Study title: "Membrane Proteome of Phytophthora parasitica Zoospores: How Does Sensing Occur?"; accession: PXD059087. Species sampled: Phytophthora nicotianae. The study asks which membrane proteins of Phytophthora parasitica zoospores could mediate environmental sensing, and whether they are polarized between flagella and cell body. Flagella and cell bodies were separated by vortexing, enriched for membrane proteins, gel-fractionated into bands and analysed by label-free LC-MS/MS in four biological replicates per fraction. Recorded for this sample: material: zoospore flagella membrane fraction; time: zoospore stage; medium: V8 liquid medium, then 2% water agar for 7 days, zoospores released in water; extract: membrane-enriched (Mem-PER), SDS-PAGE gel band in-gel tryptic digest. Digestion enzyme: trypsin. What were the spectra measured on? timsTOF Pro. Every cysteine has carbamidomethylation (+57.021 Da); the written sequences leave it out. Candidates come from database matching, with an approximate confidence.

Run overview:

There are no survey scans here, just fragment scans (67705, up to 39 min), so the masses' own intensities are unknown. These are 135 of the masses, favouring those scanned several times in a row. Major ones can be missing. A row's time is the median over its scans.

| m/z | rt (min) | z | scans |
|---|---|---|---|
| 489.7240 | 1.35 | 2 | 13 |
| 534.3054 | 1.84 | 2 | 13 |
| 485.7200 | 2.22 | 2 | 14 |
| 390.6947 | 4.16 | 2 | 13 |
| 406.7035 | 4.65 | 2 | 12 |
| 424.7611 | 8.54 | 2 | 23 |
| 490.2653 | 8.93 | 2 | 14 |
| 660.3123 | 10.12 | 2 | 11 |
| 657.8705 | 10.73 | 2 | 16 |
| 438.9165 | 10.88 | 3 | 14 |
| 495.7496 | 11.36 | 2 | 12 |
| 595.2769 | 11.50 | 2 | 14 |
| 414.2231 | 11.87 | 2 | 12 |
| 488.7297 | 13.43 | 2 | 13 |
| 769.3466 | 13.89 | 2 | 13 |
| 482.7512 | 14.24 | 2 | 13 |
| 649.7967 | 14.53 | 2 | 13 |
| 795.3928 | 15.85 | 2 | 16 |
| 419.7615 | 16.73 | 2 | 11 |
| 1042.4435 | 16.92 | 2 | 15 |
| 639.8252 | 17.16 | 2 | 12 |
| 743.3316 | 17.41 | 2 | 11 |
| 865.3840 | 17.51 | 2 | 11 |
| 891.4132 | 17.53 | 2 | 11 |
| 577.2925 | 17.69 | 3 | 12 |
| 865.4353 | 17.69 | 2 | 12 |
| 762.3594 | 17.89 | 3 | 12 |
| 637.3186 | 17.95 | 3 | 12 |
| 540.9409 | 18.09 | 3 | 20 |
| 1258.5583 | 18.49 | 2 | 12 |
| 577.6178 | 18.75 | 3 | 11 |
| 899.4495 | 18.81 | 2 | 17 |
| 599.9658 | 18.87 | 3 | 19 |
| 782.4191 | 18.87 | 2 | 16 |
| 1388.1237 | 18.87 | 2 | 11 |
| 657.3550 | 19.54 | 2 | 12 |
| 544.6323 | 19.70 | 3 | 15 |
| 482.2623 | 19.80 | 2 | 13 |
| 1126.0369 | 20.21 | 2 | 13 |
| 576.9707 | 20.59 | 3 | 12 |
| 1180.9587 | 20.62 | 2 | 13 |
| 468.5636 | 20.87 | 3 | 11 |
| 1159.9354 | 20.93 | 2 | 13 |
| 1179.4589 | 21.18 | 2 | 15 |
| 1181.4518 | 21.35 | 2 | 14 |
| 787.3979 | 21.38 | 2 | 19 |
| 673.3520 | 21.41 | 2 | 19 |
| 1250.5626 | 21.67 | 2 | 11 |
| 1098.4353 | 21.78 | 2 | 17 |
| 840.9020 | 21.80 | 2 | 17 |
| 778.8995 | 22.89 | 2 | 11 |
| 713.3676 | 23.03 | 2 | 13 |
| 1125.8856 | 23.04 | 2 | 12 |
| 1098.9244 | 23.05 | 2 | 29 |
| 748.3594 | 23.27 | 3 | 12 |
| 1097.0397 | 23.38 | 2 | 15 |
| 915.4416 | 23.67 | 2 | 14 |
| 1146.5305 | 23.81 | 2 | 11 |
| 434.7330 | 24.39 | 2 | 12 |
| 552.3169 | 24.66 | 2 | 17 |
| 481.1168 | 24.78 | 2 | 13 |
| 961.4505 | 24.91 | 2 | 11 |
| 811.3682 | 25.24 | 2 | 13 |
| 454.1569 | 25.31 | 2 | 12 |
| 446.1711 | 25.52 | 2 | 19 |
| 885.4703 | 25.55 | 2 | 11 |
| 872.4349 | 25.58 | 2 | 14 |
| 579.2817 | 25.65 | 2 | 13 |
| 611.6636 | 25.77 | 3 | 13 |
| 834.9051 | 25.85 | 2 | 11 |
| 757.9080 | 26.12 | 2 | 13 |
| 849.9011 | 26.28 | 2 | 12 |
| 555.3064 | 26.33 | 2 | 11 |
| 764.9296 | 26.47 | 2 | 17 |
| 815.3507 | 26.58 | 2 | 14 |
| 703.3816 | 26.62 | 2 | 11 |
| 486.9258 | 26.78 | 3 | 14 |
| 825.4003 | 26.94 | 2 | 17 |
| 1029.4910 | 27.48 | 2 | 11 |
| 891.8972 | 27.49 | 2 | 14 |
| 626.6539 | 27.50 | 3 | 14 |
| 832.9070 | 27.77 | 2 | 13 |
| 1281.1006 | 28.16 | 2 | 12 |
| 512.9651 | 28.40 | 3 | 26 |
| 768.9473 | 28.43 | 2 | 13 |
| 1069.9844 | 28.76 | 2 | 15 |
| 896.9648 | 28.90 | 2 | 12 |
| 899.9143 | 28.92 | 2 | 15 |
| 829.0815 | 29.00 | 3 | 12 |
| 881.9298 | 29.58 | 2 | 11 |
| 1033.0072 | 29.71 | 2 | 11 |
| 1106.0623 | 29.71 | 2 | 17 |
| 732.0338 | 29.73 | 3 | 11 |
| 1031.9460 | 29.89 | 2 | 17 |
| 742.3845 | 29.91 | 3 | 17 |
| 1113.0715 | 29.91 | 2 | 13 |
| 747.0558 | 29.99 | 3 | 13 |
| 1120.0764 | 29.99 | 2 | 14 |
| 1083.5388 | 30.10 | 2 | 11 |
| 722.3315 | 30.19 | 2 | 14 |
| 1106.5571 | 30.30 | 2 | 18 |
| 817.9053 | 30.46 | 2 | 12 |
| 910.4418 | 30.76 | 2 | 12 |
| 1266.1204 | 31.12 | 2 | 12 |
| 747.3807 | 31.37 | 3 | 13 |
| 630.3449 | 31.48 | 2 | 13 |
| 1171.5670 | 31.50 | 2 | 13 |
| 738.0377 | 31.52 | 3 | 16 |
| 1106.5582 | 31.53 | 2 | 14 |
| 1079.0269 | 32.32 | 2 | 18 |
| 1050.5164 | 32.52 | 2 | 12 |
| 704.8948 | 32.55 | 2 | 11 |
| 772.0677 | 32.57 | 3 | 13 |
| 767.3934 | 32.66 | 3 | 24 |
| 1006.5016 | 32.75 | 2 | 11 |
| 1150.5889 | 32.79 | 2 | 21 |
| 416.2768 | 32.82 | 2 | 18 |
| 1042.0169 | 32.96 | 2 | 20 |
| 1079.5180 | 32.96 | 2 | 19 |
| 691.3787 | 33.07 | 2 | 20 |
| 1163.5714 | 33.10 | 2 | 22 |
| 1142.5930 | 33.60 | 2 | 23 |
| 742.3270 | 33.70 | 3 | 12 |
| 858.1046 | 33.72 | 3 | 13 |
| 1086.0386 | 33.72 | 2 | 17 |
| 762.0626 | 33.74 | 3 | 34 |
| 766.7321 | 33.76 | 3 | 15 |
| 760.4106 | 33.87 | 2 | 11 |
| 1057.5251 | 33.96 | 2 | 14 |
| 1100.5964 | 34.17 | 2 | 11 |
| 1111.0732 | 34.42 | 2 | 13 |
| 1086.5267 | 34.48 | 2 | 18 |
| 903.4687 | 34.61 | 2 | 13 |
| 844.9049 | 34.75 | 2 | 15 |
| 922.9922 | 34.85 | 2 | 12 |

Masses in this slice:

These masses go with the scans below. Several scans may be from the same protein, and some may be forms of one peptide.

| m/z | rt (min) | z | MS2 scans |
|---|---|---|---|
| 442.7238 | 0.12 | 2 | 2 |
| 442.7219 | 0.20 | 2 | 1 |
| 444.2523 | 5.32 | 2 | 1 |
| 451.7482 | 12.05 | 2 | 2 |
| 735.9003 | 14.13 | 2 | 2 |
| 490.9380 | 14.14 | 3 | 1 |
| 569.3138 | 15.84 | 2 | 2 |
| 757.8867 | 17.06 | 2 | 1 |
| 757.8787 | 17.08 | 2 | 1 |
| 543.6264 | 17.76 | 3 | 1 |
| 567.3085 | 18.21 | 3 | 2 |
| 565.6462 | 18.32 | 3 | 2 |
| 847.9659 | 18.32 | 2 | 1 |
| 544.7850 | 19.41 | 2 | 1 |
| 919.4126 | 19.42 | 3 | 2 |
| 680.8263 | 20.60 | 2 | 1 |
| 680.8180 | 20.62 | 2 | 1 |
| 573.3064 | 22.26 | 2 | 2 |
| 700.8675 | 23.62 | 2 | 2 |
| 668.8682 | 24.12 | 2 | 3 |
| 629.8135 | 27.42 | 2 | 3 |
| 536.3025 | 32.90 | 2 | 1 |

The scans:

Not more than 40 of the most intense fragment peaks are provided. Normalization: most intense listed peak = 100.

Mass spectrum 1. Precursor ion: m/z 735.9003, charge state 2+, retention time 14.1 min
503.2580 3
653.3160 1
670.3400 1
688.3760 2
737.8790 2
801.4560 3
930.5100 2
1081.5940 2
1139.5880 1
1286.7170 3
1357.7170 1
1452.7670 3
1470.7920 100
Annotation: y5 (503.2580); b6-17 (653.3160); b6 (670.3400); y7 (688.3760); y8 (801.4560); y9 (930.5100); y13 (1357.7170); prec (1470.7920)
Putative IDs:
1. IAENIELGKPGSSR: 90%

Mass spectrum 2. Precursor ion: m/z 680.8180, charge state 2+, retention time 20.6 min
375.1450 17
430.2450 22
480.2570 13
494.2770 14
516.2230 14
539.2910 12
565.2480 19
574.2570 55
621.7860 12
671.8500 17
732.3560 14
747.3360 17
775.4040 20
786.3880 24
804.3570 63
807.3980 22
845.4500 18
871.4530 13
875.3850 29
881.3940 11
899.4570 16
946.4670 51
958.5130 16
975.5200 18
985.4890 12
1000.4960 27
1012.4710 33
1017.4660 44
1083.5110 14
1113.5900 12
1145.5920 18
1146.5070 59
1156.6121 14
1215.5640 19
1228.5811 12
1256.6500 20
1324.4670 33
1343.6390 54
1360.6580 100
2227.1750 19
Annotation: y3 (430.2450); b6-18 (539.2910); y11-17^2 (565.2480); y12-17^2 (621.7860); y6 (747.3360); y7 (804.3570); y8 (875.3850); y10 (1017.4660); y11 (1146.5070)
Putative IDs:
1. TIEAAAGSDDPWK: 90%

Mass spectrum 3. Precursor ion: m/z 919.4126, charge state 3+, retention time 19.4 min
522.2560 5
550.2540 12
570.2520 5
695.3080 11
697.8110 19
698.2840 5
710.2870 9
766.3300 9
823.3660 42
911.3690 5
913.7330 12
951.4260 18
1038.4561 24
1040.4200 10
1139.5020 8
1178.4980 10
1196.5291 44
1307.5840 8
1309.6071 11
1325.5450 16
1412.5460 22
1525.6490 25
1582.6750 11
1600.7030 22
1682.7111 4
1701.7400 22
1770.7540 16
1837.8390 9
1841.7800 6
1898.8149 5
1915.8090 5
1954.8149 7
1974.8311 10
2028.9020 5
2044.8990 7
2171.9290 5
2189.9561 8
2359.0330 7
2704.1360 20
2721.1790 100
Annotation: y6 (710.2870); b6 (823.3660); b13 (1582.6750); b16 (1915.8090)
Putative IDs:
1. IYHDFFDETEIGDYLGEGDEDFK with an M+2 precursor: 45%

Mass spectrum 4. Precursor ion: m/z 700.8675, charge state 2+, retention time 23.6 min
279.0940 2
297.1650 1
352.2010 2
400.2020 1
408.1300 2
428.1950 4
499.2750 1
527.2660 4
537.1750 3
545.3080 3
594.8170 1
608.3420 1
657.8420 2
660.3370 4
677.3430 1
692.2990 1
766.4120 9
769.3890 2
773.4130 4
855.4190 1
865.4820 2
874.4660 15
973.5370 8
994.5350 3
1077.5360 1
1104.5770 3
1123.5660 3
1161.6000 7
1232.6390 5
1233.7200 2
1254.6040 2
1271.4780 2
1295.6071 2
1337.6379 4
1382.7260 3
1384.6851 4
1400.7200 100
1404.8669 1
Annotation: a5 (400.2020); b5 (428.1950); a6 (499.2750); b6 (527.2660); y5 (545.3080); y6 (660.3370); y7 (773.4130); y8 (874.4660); y9 (973.5370); y10 (1104.5770); y11 (1161.6000); y12 (1232.6390); b13 (1254.6040); prec (1400.7200)
Putative IDs:
1. PAAGMVTLDGNNLK: 99%

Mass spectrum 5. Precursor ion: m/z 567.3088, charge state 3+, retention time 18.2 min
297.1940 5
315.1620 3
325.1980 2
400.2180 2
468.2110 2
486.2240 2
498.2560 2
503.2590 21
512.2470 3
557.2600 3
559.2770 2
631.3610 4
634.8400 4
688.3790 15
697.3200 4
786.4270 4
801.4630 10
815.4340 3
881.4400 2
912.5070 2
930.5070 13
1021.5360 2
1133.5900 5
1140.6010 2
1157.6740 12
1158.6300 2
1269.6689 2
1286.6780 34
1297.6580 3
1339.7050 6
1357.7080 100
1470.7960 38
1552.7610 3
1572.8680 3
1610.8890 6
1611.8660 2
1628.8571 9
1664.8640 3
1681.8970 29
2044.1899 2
Compared with scan 1, this peptide measures about 229.12 Da heavier. Shared peaks include that scan's y5, y7, y8, y9 and y13.
Annotation: internal-ENIE (486.2240); y5 (503.2590); y6 (631.3610); y12-18^2 (634.8400); y7 (688.3790); y15^2 (786.4270); y8 (801.4630); b9-18 (881.4400); y9-18 (912.5070); y9 (930.5070); y11-17 (1140.6010); y12 (1286.6780); y13-18 (1339.7050); y13 (1357.7080); y14 (1470.7960); y16 (1628.8571)
Putative IDs:
1. AGTIAENIELGKPGSSR: 99%

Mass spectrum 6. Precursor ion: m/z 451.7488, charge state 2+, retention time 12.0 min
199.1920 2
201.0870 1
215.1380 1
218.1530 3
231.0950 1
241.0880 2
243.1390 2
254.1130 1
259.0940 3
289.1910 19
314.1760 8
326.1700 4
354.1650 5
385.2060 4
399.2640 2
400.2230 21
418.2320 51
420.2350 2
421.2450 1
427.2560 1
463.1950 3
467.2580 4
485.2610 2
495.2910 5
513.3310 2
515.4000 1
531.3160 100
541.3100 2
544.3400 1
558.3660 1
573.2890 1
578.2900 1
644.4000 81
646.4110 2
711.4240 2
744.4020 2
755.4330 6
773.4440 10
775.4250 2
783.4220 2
Annotation: internal-EA (201.0870); y2 (218.1530); b2 (259.0940); y3 (289.1910); b3-18 (354.1650); y4-18 (400.2230); y4 (418.2320); internal-IIEA (427.2560); b4 (485.2610); y5 (531.3160); y6 (644.4000); y7-18 (755.4330); y7 (773.4440)
Putative IDs:
1. EEIIEAAK: 98%

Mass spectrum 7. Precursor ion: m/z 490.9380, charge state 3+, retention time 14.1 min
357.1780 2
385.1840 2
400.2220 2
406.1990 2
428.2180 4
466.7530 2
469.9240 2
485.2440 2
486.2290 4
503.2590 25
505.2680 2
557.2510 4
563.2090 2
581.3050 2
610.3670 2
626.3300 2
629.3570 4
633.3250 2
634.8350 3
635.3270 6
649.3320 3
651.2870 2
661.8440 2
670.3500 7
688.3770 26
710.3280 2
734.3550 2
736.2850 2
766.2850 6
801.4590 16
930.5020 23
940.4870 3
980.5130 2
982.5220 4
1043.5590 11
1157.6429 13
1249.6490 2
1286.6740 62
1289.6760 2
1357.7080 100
Same neutral mass as scan 1, in a different charge state and at about the same time. The peaks in common include that scan's b6, y5, y7, y8, y9 and y13.
Annotation: internal-ENI (357.1780); a4 (400.2220); b4 (428.2180); y5-18 (485.2440); y5-17 (486.2290); y5 (503.2590); y12-18^2 (634.8350); y12-17^2 (635.3270); b6 (670.3500); y7 (688.3770); y8 (801.4590); y9 (930.5020); y11 (1157.6429); y12 (1286.6740); y13 (1357.7080)
Putative IDs:
1. IAENIELGKPGSSR: 99%

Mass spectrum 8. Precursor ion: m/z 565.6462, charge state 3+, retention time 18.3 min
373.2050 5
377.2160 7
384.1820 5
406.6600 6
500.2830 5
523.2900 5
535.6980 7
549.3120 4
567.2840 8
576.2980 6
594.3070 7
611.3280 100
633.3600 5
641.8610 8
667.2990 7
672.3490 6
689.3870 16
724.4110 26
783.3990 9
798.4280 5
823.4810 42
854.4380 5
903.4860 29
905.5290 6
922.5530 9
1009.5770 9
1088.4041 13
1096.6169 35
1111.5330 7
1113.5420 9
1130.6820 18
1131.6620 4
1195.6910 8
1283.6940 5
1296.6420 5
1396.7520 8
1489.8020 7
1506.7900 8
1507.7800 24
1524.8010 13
Annotation: y3 (377.2160); y5-17 (594.3070); y5 (611.3280); y12^2 (641.8610); y6 (724.4110); y7 (823.4810); b9-18 (854.4380); y8-17 (905.5290); y8 (922.5530); y9 (1009.5770); y10 (1096.6169); y11 (1195.6910); y13 (1396.7520); y14-18 (1506.7900); y14-17 (1507.7800); y14 (1524.8010)
Putative IDs:
1. AVQNSVSSVVIPHTTR: 99%

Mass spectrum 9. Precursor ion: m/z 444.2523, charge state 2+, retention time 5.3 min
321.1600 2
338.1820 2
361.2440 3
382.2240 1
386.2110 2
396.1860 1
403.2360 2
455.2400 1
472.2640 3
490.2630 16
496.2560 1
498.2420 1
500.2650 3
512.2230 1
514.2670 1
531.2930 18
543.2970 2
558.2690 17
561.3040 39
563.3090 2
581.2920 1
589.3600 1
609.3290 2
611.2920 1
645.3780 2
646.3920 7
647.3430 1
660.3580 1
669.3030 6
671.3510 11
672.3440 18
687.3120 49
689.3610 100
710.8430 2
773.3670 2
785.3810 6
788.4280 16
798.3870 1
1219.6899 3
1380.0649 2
Annotation: y3-17 (386.2110); y3 (403.2360); y4 (490.2630); y5-18 (543.2970); y5 (561.3040); y6-18 (671.3510); y6-17 (672.3440); y6 (689.3610); y7 (788.4280)
Putative IDs:
1. VVQASLDR: 99%

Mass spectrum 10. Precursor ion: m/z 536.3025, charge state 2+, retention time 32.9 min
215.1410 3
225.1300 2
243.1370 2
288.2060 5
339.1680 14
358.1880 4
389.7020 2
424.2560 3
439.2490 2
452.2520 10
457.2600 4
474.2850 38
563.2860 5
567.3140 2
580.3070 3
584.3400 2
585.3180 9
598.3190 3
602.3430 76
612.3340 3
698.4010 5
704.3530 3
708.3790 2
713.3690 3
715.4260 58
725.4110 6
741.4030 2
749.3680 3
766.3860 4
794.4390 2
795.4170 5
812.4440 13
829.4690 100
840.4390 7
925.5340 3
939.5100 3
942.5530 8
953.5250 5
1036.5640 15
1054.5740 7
Annotation: a2 (215.1410); b2 (243.1370); y2 (288.2060); b3-18 (339.1680); b4-18 (452.2520); y3-17 (457.2600); y3 (474.2850); b5-18 (580.3070); y4-17 (585.3180); b5 (598.3190); y4 (602.3430); y5-17 (698.4010); y5 (715.4260); b6-18 (766.3860); y6-17 (812.4440); y6 (829.4690); y7-17 (925.5340); y7 (942.5530)
Putative IDs:
1. ELNLQWLR: 99%

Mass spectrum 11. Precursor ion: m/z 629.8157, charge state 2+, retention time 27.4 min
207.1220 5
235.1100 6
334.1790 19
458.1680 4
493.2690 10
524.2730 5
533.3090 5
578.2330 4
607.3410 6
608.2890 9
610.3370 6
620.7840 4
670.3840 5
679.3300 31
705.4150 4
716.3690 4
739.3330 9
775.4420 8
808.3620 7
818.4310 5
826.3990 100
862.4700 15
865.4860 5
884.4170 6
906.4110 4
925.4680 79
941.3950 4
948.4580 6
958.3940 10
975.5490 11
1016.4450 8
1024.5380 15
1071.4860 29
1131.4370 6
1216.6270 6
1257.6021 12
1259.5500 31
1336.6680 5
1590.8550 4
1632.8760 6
Annotation: b2 (235.1100); b3 (334.1790); y5 (493.2690); y6 (608.2890); y7 (679.3300); y8 (826.3990); y9 (925.4680); y10 (1024.5380)
Putative IDs:
1. SFVVFADSATSK: 90%

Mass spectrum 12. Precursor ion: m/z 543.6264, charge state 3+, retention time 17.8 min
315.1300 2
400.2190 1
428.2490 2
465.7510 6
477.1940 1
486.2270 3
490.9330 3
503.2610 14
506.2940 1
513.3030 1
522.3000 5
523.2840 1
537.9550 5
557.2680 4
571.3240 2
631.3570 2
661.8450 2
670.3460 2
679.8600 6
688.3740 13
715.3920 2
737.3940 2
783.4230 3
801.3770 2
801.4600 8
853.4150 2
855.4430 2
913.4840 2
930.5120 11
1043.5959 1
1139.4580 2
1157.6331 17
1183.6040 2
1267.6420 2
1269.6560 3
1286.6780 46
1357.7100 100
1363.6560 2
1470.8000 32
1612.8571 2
Relative to scan 5, the neutral mass is about 71.05 Da lighter. Recurring here: scan 5's y5, y6, y7, y8, y9, y12, y13 and y14.
Annotation: internal-AEN (315.1300); y9^2 (465.7510); y5-17 (486.2270); y5 (503.2610); y10-18^2 (513.3030); y10^2 (522.3000); prec-17^3 (537.9550); y6 (631.3570); y13-18^2 (670.3460); y7 (688.3740); y8 (801.4600); y9-17 (913.4840); y9 (930.5120); y10 (1043.5959); y11 (1157.6331); y12-17 (1269.6560); y12 (1286.6780); y13 (1357.7100); y14 (1470.8000)
Putative IDs:
1. GTIAENIELGKPGSSR: 99%

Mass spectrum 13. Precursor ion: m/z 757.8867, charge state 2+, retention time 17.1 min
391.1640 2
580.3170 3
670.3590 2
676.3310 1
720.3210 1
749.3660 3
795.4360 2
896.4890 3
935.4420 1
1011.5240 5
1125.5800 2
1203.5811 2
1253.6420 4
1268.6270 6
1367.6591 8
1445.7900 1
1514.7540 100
Annotation: b3 (391.1640); y5 (580.3170); b6 (720.3210); prec-17^2 (749.3660); y7 (795.4360); y8 (896.4890); b8 (935.4420); y9 (1011.5240); y11 (1253.6420); b11 (1268.6270); y12 (1367.6591); prec (1514.7540)
Putative IDs:
1. FNELDTSKPVHVE: 99%

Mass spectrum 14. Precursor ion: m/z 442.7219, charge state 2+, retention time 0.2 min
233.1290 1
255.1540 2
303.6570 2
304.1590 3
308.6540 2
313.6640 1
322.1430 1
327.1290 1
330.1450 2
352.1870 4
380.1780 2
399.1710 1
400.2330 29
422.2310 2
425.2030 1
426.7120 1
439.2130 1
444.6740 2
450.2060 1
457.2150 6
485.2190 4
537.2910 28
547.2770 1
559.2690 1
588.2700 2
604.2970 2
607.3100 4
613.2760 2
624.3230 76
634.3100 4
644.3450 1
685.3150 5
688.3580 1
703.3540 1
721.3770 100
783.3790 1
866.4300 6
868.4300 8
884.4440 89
Annotation: a2 (233.1290); y6-18^2 (303.6570); b3-18 (330.1450); y7-18^2 (352.1870); y4 (400.2330); b4 (485.2190); y5 (537.2910); b6 (613.2760); y6 (624.3230); y7 (721.3770); prec (884.4440)
Putative IDs:
1. YPSHGAPR: 99%

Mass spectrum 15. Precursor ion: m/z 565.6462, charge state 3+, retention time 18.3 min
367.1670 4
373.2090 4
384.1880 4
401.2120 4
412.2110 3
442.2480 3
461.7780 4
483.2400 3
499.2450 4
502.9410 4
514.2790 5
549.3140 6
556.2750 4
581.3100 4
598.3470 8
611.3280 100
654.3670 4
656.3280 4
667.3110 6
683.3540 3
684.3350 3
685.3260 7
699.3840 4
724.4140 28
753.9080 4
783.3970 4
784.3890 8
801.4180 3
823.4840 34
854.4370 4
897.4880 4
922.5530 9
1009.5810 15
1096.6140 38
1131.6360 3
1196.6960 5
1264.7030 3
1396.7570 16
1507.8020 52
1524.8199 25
Same precursor as scan 8 and at about the same time. The peaks in common include that scan's y5, y6, y7, y8, y9, y10, y13 and y14.
Annotation: internal-VSSV (373.2090); y8^2 (461.7780); y4 (514.2790); b6-18 (581.3100); y11^2 (598.3470); y5 (611.3280); y6 (724.4140); y14-18^2 (753.9080); y7 (823.4840); b9-18 (854.4370); y8 (922.5530); y9 (1009.5810); y10 (1096.6140); y12-18 (1264.7030); y13 (1396.7570); y14-17 (1507.8020); y14 (1524.8199)
Putative IDs:
1. AVQNSVSSVVIPHTTR: 99%

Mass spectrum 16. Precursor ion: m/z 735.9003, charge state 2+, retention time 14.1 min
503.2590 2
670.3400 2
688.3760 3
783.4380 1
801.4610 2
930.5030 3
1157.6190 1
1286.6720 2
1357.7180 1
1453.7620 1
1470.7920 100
The same precursor as scan 1 and at about the same time. Shared peaks include that scan's b6, y5, y7, y8, y9 and y13.
Annotation: y5 (503.2590); b6 (670.3400); y7 (688.3760); y8 (801.4610); y9 (930.5030); y11 (1157.6190); y12 (1286.6720); y13 (1357.7180); prec (1470.7920)
Putative IDs:
1. IAENIELGKPGSSR: 99%

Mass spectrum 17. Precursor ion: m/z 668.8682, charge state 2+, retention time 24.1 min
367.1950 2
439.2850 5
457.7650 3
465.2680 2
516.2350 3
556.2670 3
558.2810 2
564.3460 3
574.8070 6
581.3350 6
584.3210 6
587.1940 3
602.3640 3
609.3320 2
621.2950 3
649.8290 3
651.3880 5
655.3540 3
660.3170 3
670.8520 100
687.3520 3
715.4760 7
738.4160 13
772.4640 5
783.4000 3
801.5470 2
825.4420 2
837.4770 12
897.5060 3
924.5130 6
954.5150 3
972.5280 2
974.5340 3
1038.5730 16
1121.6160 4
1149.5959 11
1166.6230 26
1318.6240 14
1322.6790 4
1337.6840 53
Against scan 8, the neutral mass is about 358.19 Da lighter. Shifted by that mass: that scan's y8 to 564.3460 (y5 here), y9 to 651.3880 (y6 here), y10 to 738.4160 (y7 here), y11 to 837.4770 (y8 here), y13 to 1038.5730 (y10 here).
Annotation: y5 (564.3460); y11-18^2 (574.8070); y6 (651.3880); y7 (738.4160); y8 (837.4770); y9 (924.5130); y10 (1038.5730); y11-17 (1149.5959); y11 (1166.6230)
Putative IDs:
1. AVQNSVSSVVIPH: 99%

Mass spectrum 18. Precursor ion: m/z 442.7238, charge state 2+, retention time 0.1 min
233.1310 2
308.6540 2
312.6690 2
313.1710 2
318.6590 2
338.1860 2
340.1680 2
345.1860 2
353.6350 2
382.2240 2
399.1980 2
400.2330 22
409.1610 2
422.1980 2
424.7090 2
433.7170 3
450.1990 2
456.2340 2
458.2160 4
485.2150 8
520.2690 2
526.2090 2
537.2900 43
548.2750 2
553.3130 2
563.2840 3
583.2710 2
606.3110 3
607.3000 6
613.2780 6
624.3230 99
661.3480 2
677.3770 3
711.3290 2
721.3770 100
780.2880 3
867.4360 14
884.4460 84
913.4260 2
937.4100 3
Same precursor as scan 14 and at about the same time. Recurring here: that scan's b4, b6, y4, y5, y6 and y7.
Annotation: a2 (233.1310); y6^2 (312.6690); y4-18 (382.2240); y4 (400.2330); prec-18^2 (433.7170); b4 (485.2150); y5-17 (520.2690); y5 (537.2900); y6-18 (606.3110); y6-17 (607.3000); b6 (613.2780); y6 (624.3230); y7 (721.3770); prec (884.4460)
Putative IDs:
1. YPSHGAPR: 99%

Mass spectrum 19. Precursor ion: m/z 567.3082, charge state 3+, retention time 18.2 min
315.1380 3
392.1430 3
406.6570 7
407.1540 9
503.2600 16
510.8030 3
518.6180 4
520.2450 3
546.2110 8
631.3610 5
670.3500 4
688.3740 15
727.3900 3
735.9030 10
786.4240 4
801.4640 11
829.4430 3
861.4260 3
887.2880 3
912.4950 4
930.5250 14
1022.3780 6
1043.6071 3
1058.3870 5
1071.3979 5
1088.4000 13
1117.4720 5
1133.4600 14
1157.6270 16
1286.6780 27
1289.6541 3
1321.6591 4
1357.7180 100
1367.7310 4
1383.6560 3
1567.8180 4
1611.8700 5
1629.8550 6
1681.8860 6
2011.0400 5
Same precursor as scan 5 and at about the same time. Recurring here: that scan's y5, y6, y7, y8, y12, y13 and y15^2.
Annotation: y5 (503.2600); y6 (631.3610); y13-18^2 (670.3500); y7 (688.3740); y14-17^2 (727.3900); y14^2 (735.9030); y15^2 (786.4240); y8 (801.4640); y9-18 (912.4950); y10 (1043.6071); y11 (1157.6270); y12 (1286.6780); y13 (1357.7180)
Putative IDs:
1. AGTIAENIELGKPGSSR: 99%

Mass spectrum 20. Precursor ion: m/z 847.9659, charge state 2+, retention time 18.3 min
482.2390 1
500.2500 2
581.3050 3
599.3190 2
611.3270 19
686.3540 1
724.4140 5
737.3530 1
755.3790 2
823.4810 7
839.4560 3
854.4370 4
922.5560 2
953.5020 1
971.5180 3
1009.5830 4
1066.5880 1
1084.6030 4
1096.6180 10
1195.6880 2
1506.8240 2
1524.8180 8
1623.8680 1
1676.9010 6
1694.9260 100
The same neutral mass as scan 8, at another charge and at about the same time. Recurring here: scan 8's y5, y6, y7, y8, y9, y10, y11 and y14.
Annotation: b5-18 (482.2390); b5 (500.2500); b6-18 (581.3050); b6 (599.3190); y5 (611.3270); b7 (686.3540); y6 (724.4140); b8-18 (755.3790); y7 (823.4810); prec-17^2 (839.4560); b9-18 (854.4370); y8 (922.5560); b10-18 (953.5020); b10 (971.5180); y9 (1009.5830); b11-18 (1066.5880); b11 (1084.6030); y10 (1096.6180); y11 (1195.6880); y14-18 (1506.8240); y14 (1524.8180); y15 (1623.8680); prec (1694.9260)
Putative IDs:
1. AVQNSVSSVVIPHTTR: 99%

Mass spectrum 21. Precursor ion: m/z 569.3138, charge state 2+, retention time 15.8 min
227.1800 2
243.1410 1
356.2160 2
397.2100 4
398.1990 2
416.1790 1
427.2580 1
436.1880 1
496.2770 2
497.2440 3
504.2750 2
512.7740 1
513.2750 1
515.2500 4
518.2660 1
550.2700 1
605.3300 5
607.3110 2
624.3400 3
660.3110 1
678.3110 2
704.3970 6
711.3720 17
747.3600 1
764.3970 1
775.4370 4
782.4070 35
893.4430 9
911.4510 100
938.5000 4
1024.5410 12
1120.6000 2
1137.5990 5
Annotation: b2 (227.1800); b3 (356.2160); y3 (397.2100); internal-EASQ (416.1790); b4 (427.2580); y4 (496.2770); y9^2 (512.7740); y9^2 iso1 (513.2750); y5-17 (607.3110); y5 (624.3400); y6 (711.3720); y7-18 (764.3970); y7 (782.4070); y8-18 (893.4430); y8 (911.4510); y9 (1024.5410)
Putative IDs:
1. LIEASQVYSK: 99%

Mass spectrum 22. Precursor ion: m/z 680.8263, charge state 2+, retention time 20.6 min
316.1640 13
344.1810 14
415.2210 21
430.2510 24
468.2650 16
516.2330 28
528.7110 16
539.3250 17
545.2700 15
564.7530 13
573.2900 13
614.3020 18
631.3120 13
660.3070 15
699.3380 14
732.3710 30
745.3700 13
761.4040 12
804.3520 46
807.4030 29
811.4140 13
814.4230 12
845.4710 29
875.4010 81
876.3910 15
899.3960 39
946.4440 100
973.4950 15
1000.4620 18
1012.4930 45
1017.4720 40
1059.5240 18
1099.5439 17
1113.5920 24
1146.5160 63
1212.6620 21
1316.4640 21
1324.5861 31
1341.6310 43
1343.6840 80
Same precursor as scan 2 and at about the same time. Shared peaks include scan 2's y3, y7, y8, y10 and y11.
Annotation: y2-17 (316.1640); b3 (344.1810); b4 (415.2210); y3 (430.2510); y4 (545.2700); y11-18^2 (564.7530); y5 (660.3070); y7 (804.3520); y8 (875.4010); y9 (946.4440); y10-17 (1000.4620); y10 (1017.4720); y11 (1146.5160)
Putative IDs:
1. TIEAAAGSDDPWK: 99%

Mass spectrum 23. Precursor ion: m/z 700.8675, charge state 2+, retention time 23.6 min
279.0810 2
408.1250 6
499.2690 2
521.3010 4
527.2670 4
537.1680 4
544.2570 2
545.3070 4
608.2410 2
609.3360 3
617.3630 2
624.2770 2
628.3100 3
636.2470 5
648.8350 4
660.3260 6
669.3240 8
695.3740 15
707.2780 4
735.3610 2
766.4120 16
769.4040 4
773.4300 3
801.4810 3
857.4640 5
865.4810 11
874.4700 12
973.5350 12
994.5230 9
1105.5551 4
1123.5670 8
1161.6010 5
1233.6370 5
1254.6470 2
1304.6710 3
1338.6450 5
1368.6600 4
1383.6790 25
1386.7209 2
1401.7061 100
The same precursor as scan 4 and at about the same time. Shared peaks include scan 4's b6, y5, y6, y7, y8, y9 and y11.
Annotation: a6 (499.2690); b6 (527.2670); y5 (545.3070); b7 (628.3100); y6 (660.3260); y7 (773.4300); y8 (874.4700); y9 (973.5350); y11 (1161.6010)
Putative IDs:
1. PAAGMVTLDGNNLK: 90%

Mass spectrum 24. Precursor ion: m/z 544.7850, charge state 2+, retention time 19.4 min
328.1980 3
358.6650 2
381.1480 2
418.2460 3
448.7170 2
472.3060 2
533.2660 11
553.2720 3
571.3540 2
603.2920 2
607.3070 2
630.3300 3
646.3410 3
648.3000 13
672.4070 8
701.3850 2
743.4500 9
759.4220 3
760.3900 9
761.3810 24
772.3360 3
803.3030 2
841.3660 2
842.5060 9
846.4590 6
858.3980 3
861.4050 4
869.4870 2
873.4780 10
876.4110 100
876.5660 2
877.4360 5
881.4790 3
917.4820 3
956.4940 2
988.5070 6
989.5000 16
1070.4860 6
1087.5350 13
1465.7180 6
Annotation: y4 (418.2460); y5 (533.2660); y6 (648.3000); y7 (761.3810); y8-18 (858.3980); y8 (876.4110); y9 (989.5000)
Putative IDs:
1. VIDLDDGSVR: 99%

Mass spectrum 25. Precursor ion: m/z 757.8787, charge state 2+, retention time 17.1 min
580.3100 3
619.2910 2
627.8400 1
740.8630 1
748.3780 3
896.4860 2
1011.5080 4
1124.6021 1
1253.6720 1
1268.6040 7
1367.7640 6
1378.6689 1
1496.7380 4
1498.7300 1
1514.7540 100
The same precursor as scan 13 and at about the same time. Recurring here: scan 13's b11, y5, y8 and y9.
Annotation: y5 (580.3100); y8 (896.4860); y9 (1011.5080); y10 (1124.6021); b11 (1268.6040); prec (1514.7540)
Putative IDs:
1. FNELDTSKPVHVE: 90%

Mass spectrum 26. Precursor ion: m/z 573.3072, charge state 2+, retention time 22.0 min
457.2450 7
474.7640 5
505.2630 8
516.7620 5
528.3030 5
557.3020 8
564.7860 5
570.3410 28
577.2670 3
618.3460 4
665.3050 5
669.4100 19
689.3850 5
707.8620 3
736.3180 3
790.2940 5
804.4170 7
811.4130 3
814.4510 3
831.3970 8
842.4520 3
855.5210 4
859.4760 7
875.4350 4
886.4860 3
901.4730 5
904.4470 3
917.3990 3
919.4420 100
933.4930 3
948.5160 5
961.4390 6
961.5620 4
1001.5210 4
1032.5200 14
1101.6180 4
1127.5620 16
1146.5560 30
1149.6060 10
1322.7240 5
Annotation: y5 (505.2630); y10^2 (516.7620); prec-17^2 (564.7860); y6 (618.3460); y7 (689.3850); y8 (804.4170); y9 (919.4420); y10 (1032.5200)
Putative IDs:
1. LIDDAIAEASK: 99%

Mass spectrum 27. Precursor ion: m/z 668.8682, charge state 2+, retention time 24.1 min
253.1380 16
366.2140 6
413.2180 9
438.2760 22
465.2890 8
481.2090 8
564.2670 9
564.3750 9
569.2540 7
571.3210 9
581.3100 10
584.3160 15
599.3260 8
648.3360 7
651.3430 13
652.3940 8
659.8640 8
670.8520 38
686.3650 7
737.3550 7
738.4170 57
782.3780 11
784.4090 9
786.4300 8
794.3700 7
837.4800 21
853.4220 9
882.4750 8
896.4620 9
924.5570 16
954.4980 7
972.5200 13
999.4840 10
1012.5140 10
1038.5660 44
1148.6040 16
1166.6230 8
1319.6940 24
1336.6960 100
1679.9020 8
Same precursor as scan 17 and at about the same time. Shared peaks include that scan's y7, y8, y10 and y11.
Annotation: y3 (366.2140); b4 (413.2180); y4 (465.2890); a6 (571.3210); b6-18 (581.3100); b6 (599.3260); prec-18^2 (659.8640); b7 (686.3650); y7 (738.4170); y8 (837.4800); b10-17 (954.4980); y10 (1038.5660); y11-18 (1148.6040); y11 (1166.6230)
Putative IDs:
1. AVQNSVSSVVIPH: 99%

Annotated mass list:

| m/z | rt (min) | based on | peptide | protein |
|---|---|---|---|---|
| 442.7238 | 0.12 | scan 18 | YPSHGAPR | Uncharacterized protein (A0A0W8C199) |
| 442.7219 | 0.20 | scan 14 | YPSHGAPR | Uncharacterized protein (A0A0W8C199) |
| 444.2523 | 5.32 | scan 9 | VVQASLDR | ABC transporter B family member 11 (W2IT39) |
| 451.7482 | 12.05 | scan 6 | EEIIEAAK | ABC transporter B family member 11 (W2IT39) |
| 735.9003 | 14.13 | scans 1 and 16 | IAENIELGKPGSSR | ABC transporter B family member 11 (W2IT39) |
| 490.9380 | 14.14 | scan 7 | IAENIELGKPGSSR | ABC transporter B family member 11 (W2IT39) |
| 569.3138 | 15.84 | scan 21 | LIEASQVYSK | ABM domain-containing protein (A0A0W8DBN9) |
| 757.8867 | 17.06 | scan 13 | FNELDTSKPVHVE | ABM domain-containing protein (A0A0W8DBN9) |
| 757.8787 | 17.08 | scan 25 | FNELDTSKPVHVE | ABM domain-containing protein (A0A0W8DBN9) |
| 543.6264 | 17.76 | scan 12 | GTIAENIELGKPGSSR | ABC transporter B family member 11 (W2IT39) |
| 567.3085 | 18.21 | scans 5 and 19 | AGTIAENIELGKPGSSR | ABC transporter B family member 11 (W2IT39) |
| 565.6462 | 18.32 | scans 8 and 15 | AVQNSVSSVVIPHTTR | Uncharacterized protein (A0A0W8C199) |
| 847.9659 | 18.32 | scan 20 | AVQNSVSSVVIPHTTR | Uncharacterized protein (A0A0W8C199) |
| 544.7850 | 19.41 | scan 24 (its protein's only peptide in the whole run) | VIDLDDGSVR | 3-hydroxybenzoate 6-hydroxylase 1 (W2G470) (rests on one peptide) |
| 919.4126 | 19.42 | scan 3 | IYHDFFDETEIGDYLGEGDEDFK with an M+2 precursor (only a guess) | SEC7 domain-containing protein (W2I2X3), if the peptide is right |
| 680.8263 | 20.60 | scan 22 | TIEAAAGSDDPWK | SEC7 domain-containing protein (W2I2X3) |
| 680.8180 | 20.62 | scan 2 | TIEAAAGSDDPWK | SEC7 domain-containing protein (W2I2X3) |
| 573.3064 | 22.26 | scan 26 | LIDDAIAEASK | SEC7 domain-containing protein (W2I2X3) |
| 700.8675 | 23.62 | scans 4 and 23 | PAAGMVTLDGNNLK | ABC transporter B family member 11 (W2IT39) |
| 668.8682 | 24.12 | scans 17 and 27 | AVQNSVSSVVIPH | Uncharacterized protein (A0A0W8C199) |
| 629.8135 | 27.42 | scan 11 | SFVVFADSATSK | SEC7 domain-containing protein (W2I2X3) |
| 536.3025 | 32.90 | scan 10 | ELNLQWLR | ABC transporter B family member 11 (W2IT39) |

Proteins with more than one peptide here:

- Scans 1, 4, 5, 6, 7, 9, 10, 12, 16, 19 and 23: 7 peptides of ABC transporter B family member 11 (L916_11492, W2IT39). These scans cover residues 1100-1121, 1135-1159 and 1222-1229 of its 1290 residues.
- Scans 2, 11, 22 and 26: 3 peptides of SEC7 domain-containing protein (L916_18701, W2I2X3). These scans cover residues 1244-1256, 1372-1383 and 1389-1399 of its 1540 residues. Scan 3 may belong here too.
- Scans 8, 14, 15, 17, 18, 20 and 27: 3 peptides of Uncharacterized protein (AM587_10009776, A0A0W8C199). These scans cover residues 116-131 and 303-310 of its 314 residues.
- Scans 13, 21 and 25: 2 peptides of ABM domain-containing protein (AM587_10004532, A0A0W8DBN9). These scans cover residues 25-34 and 211-223 of its 223 residues.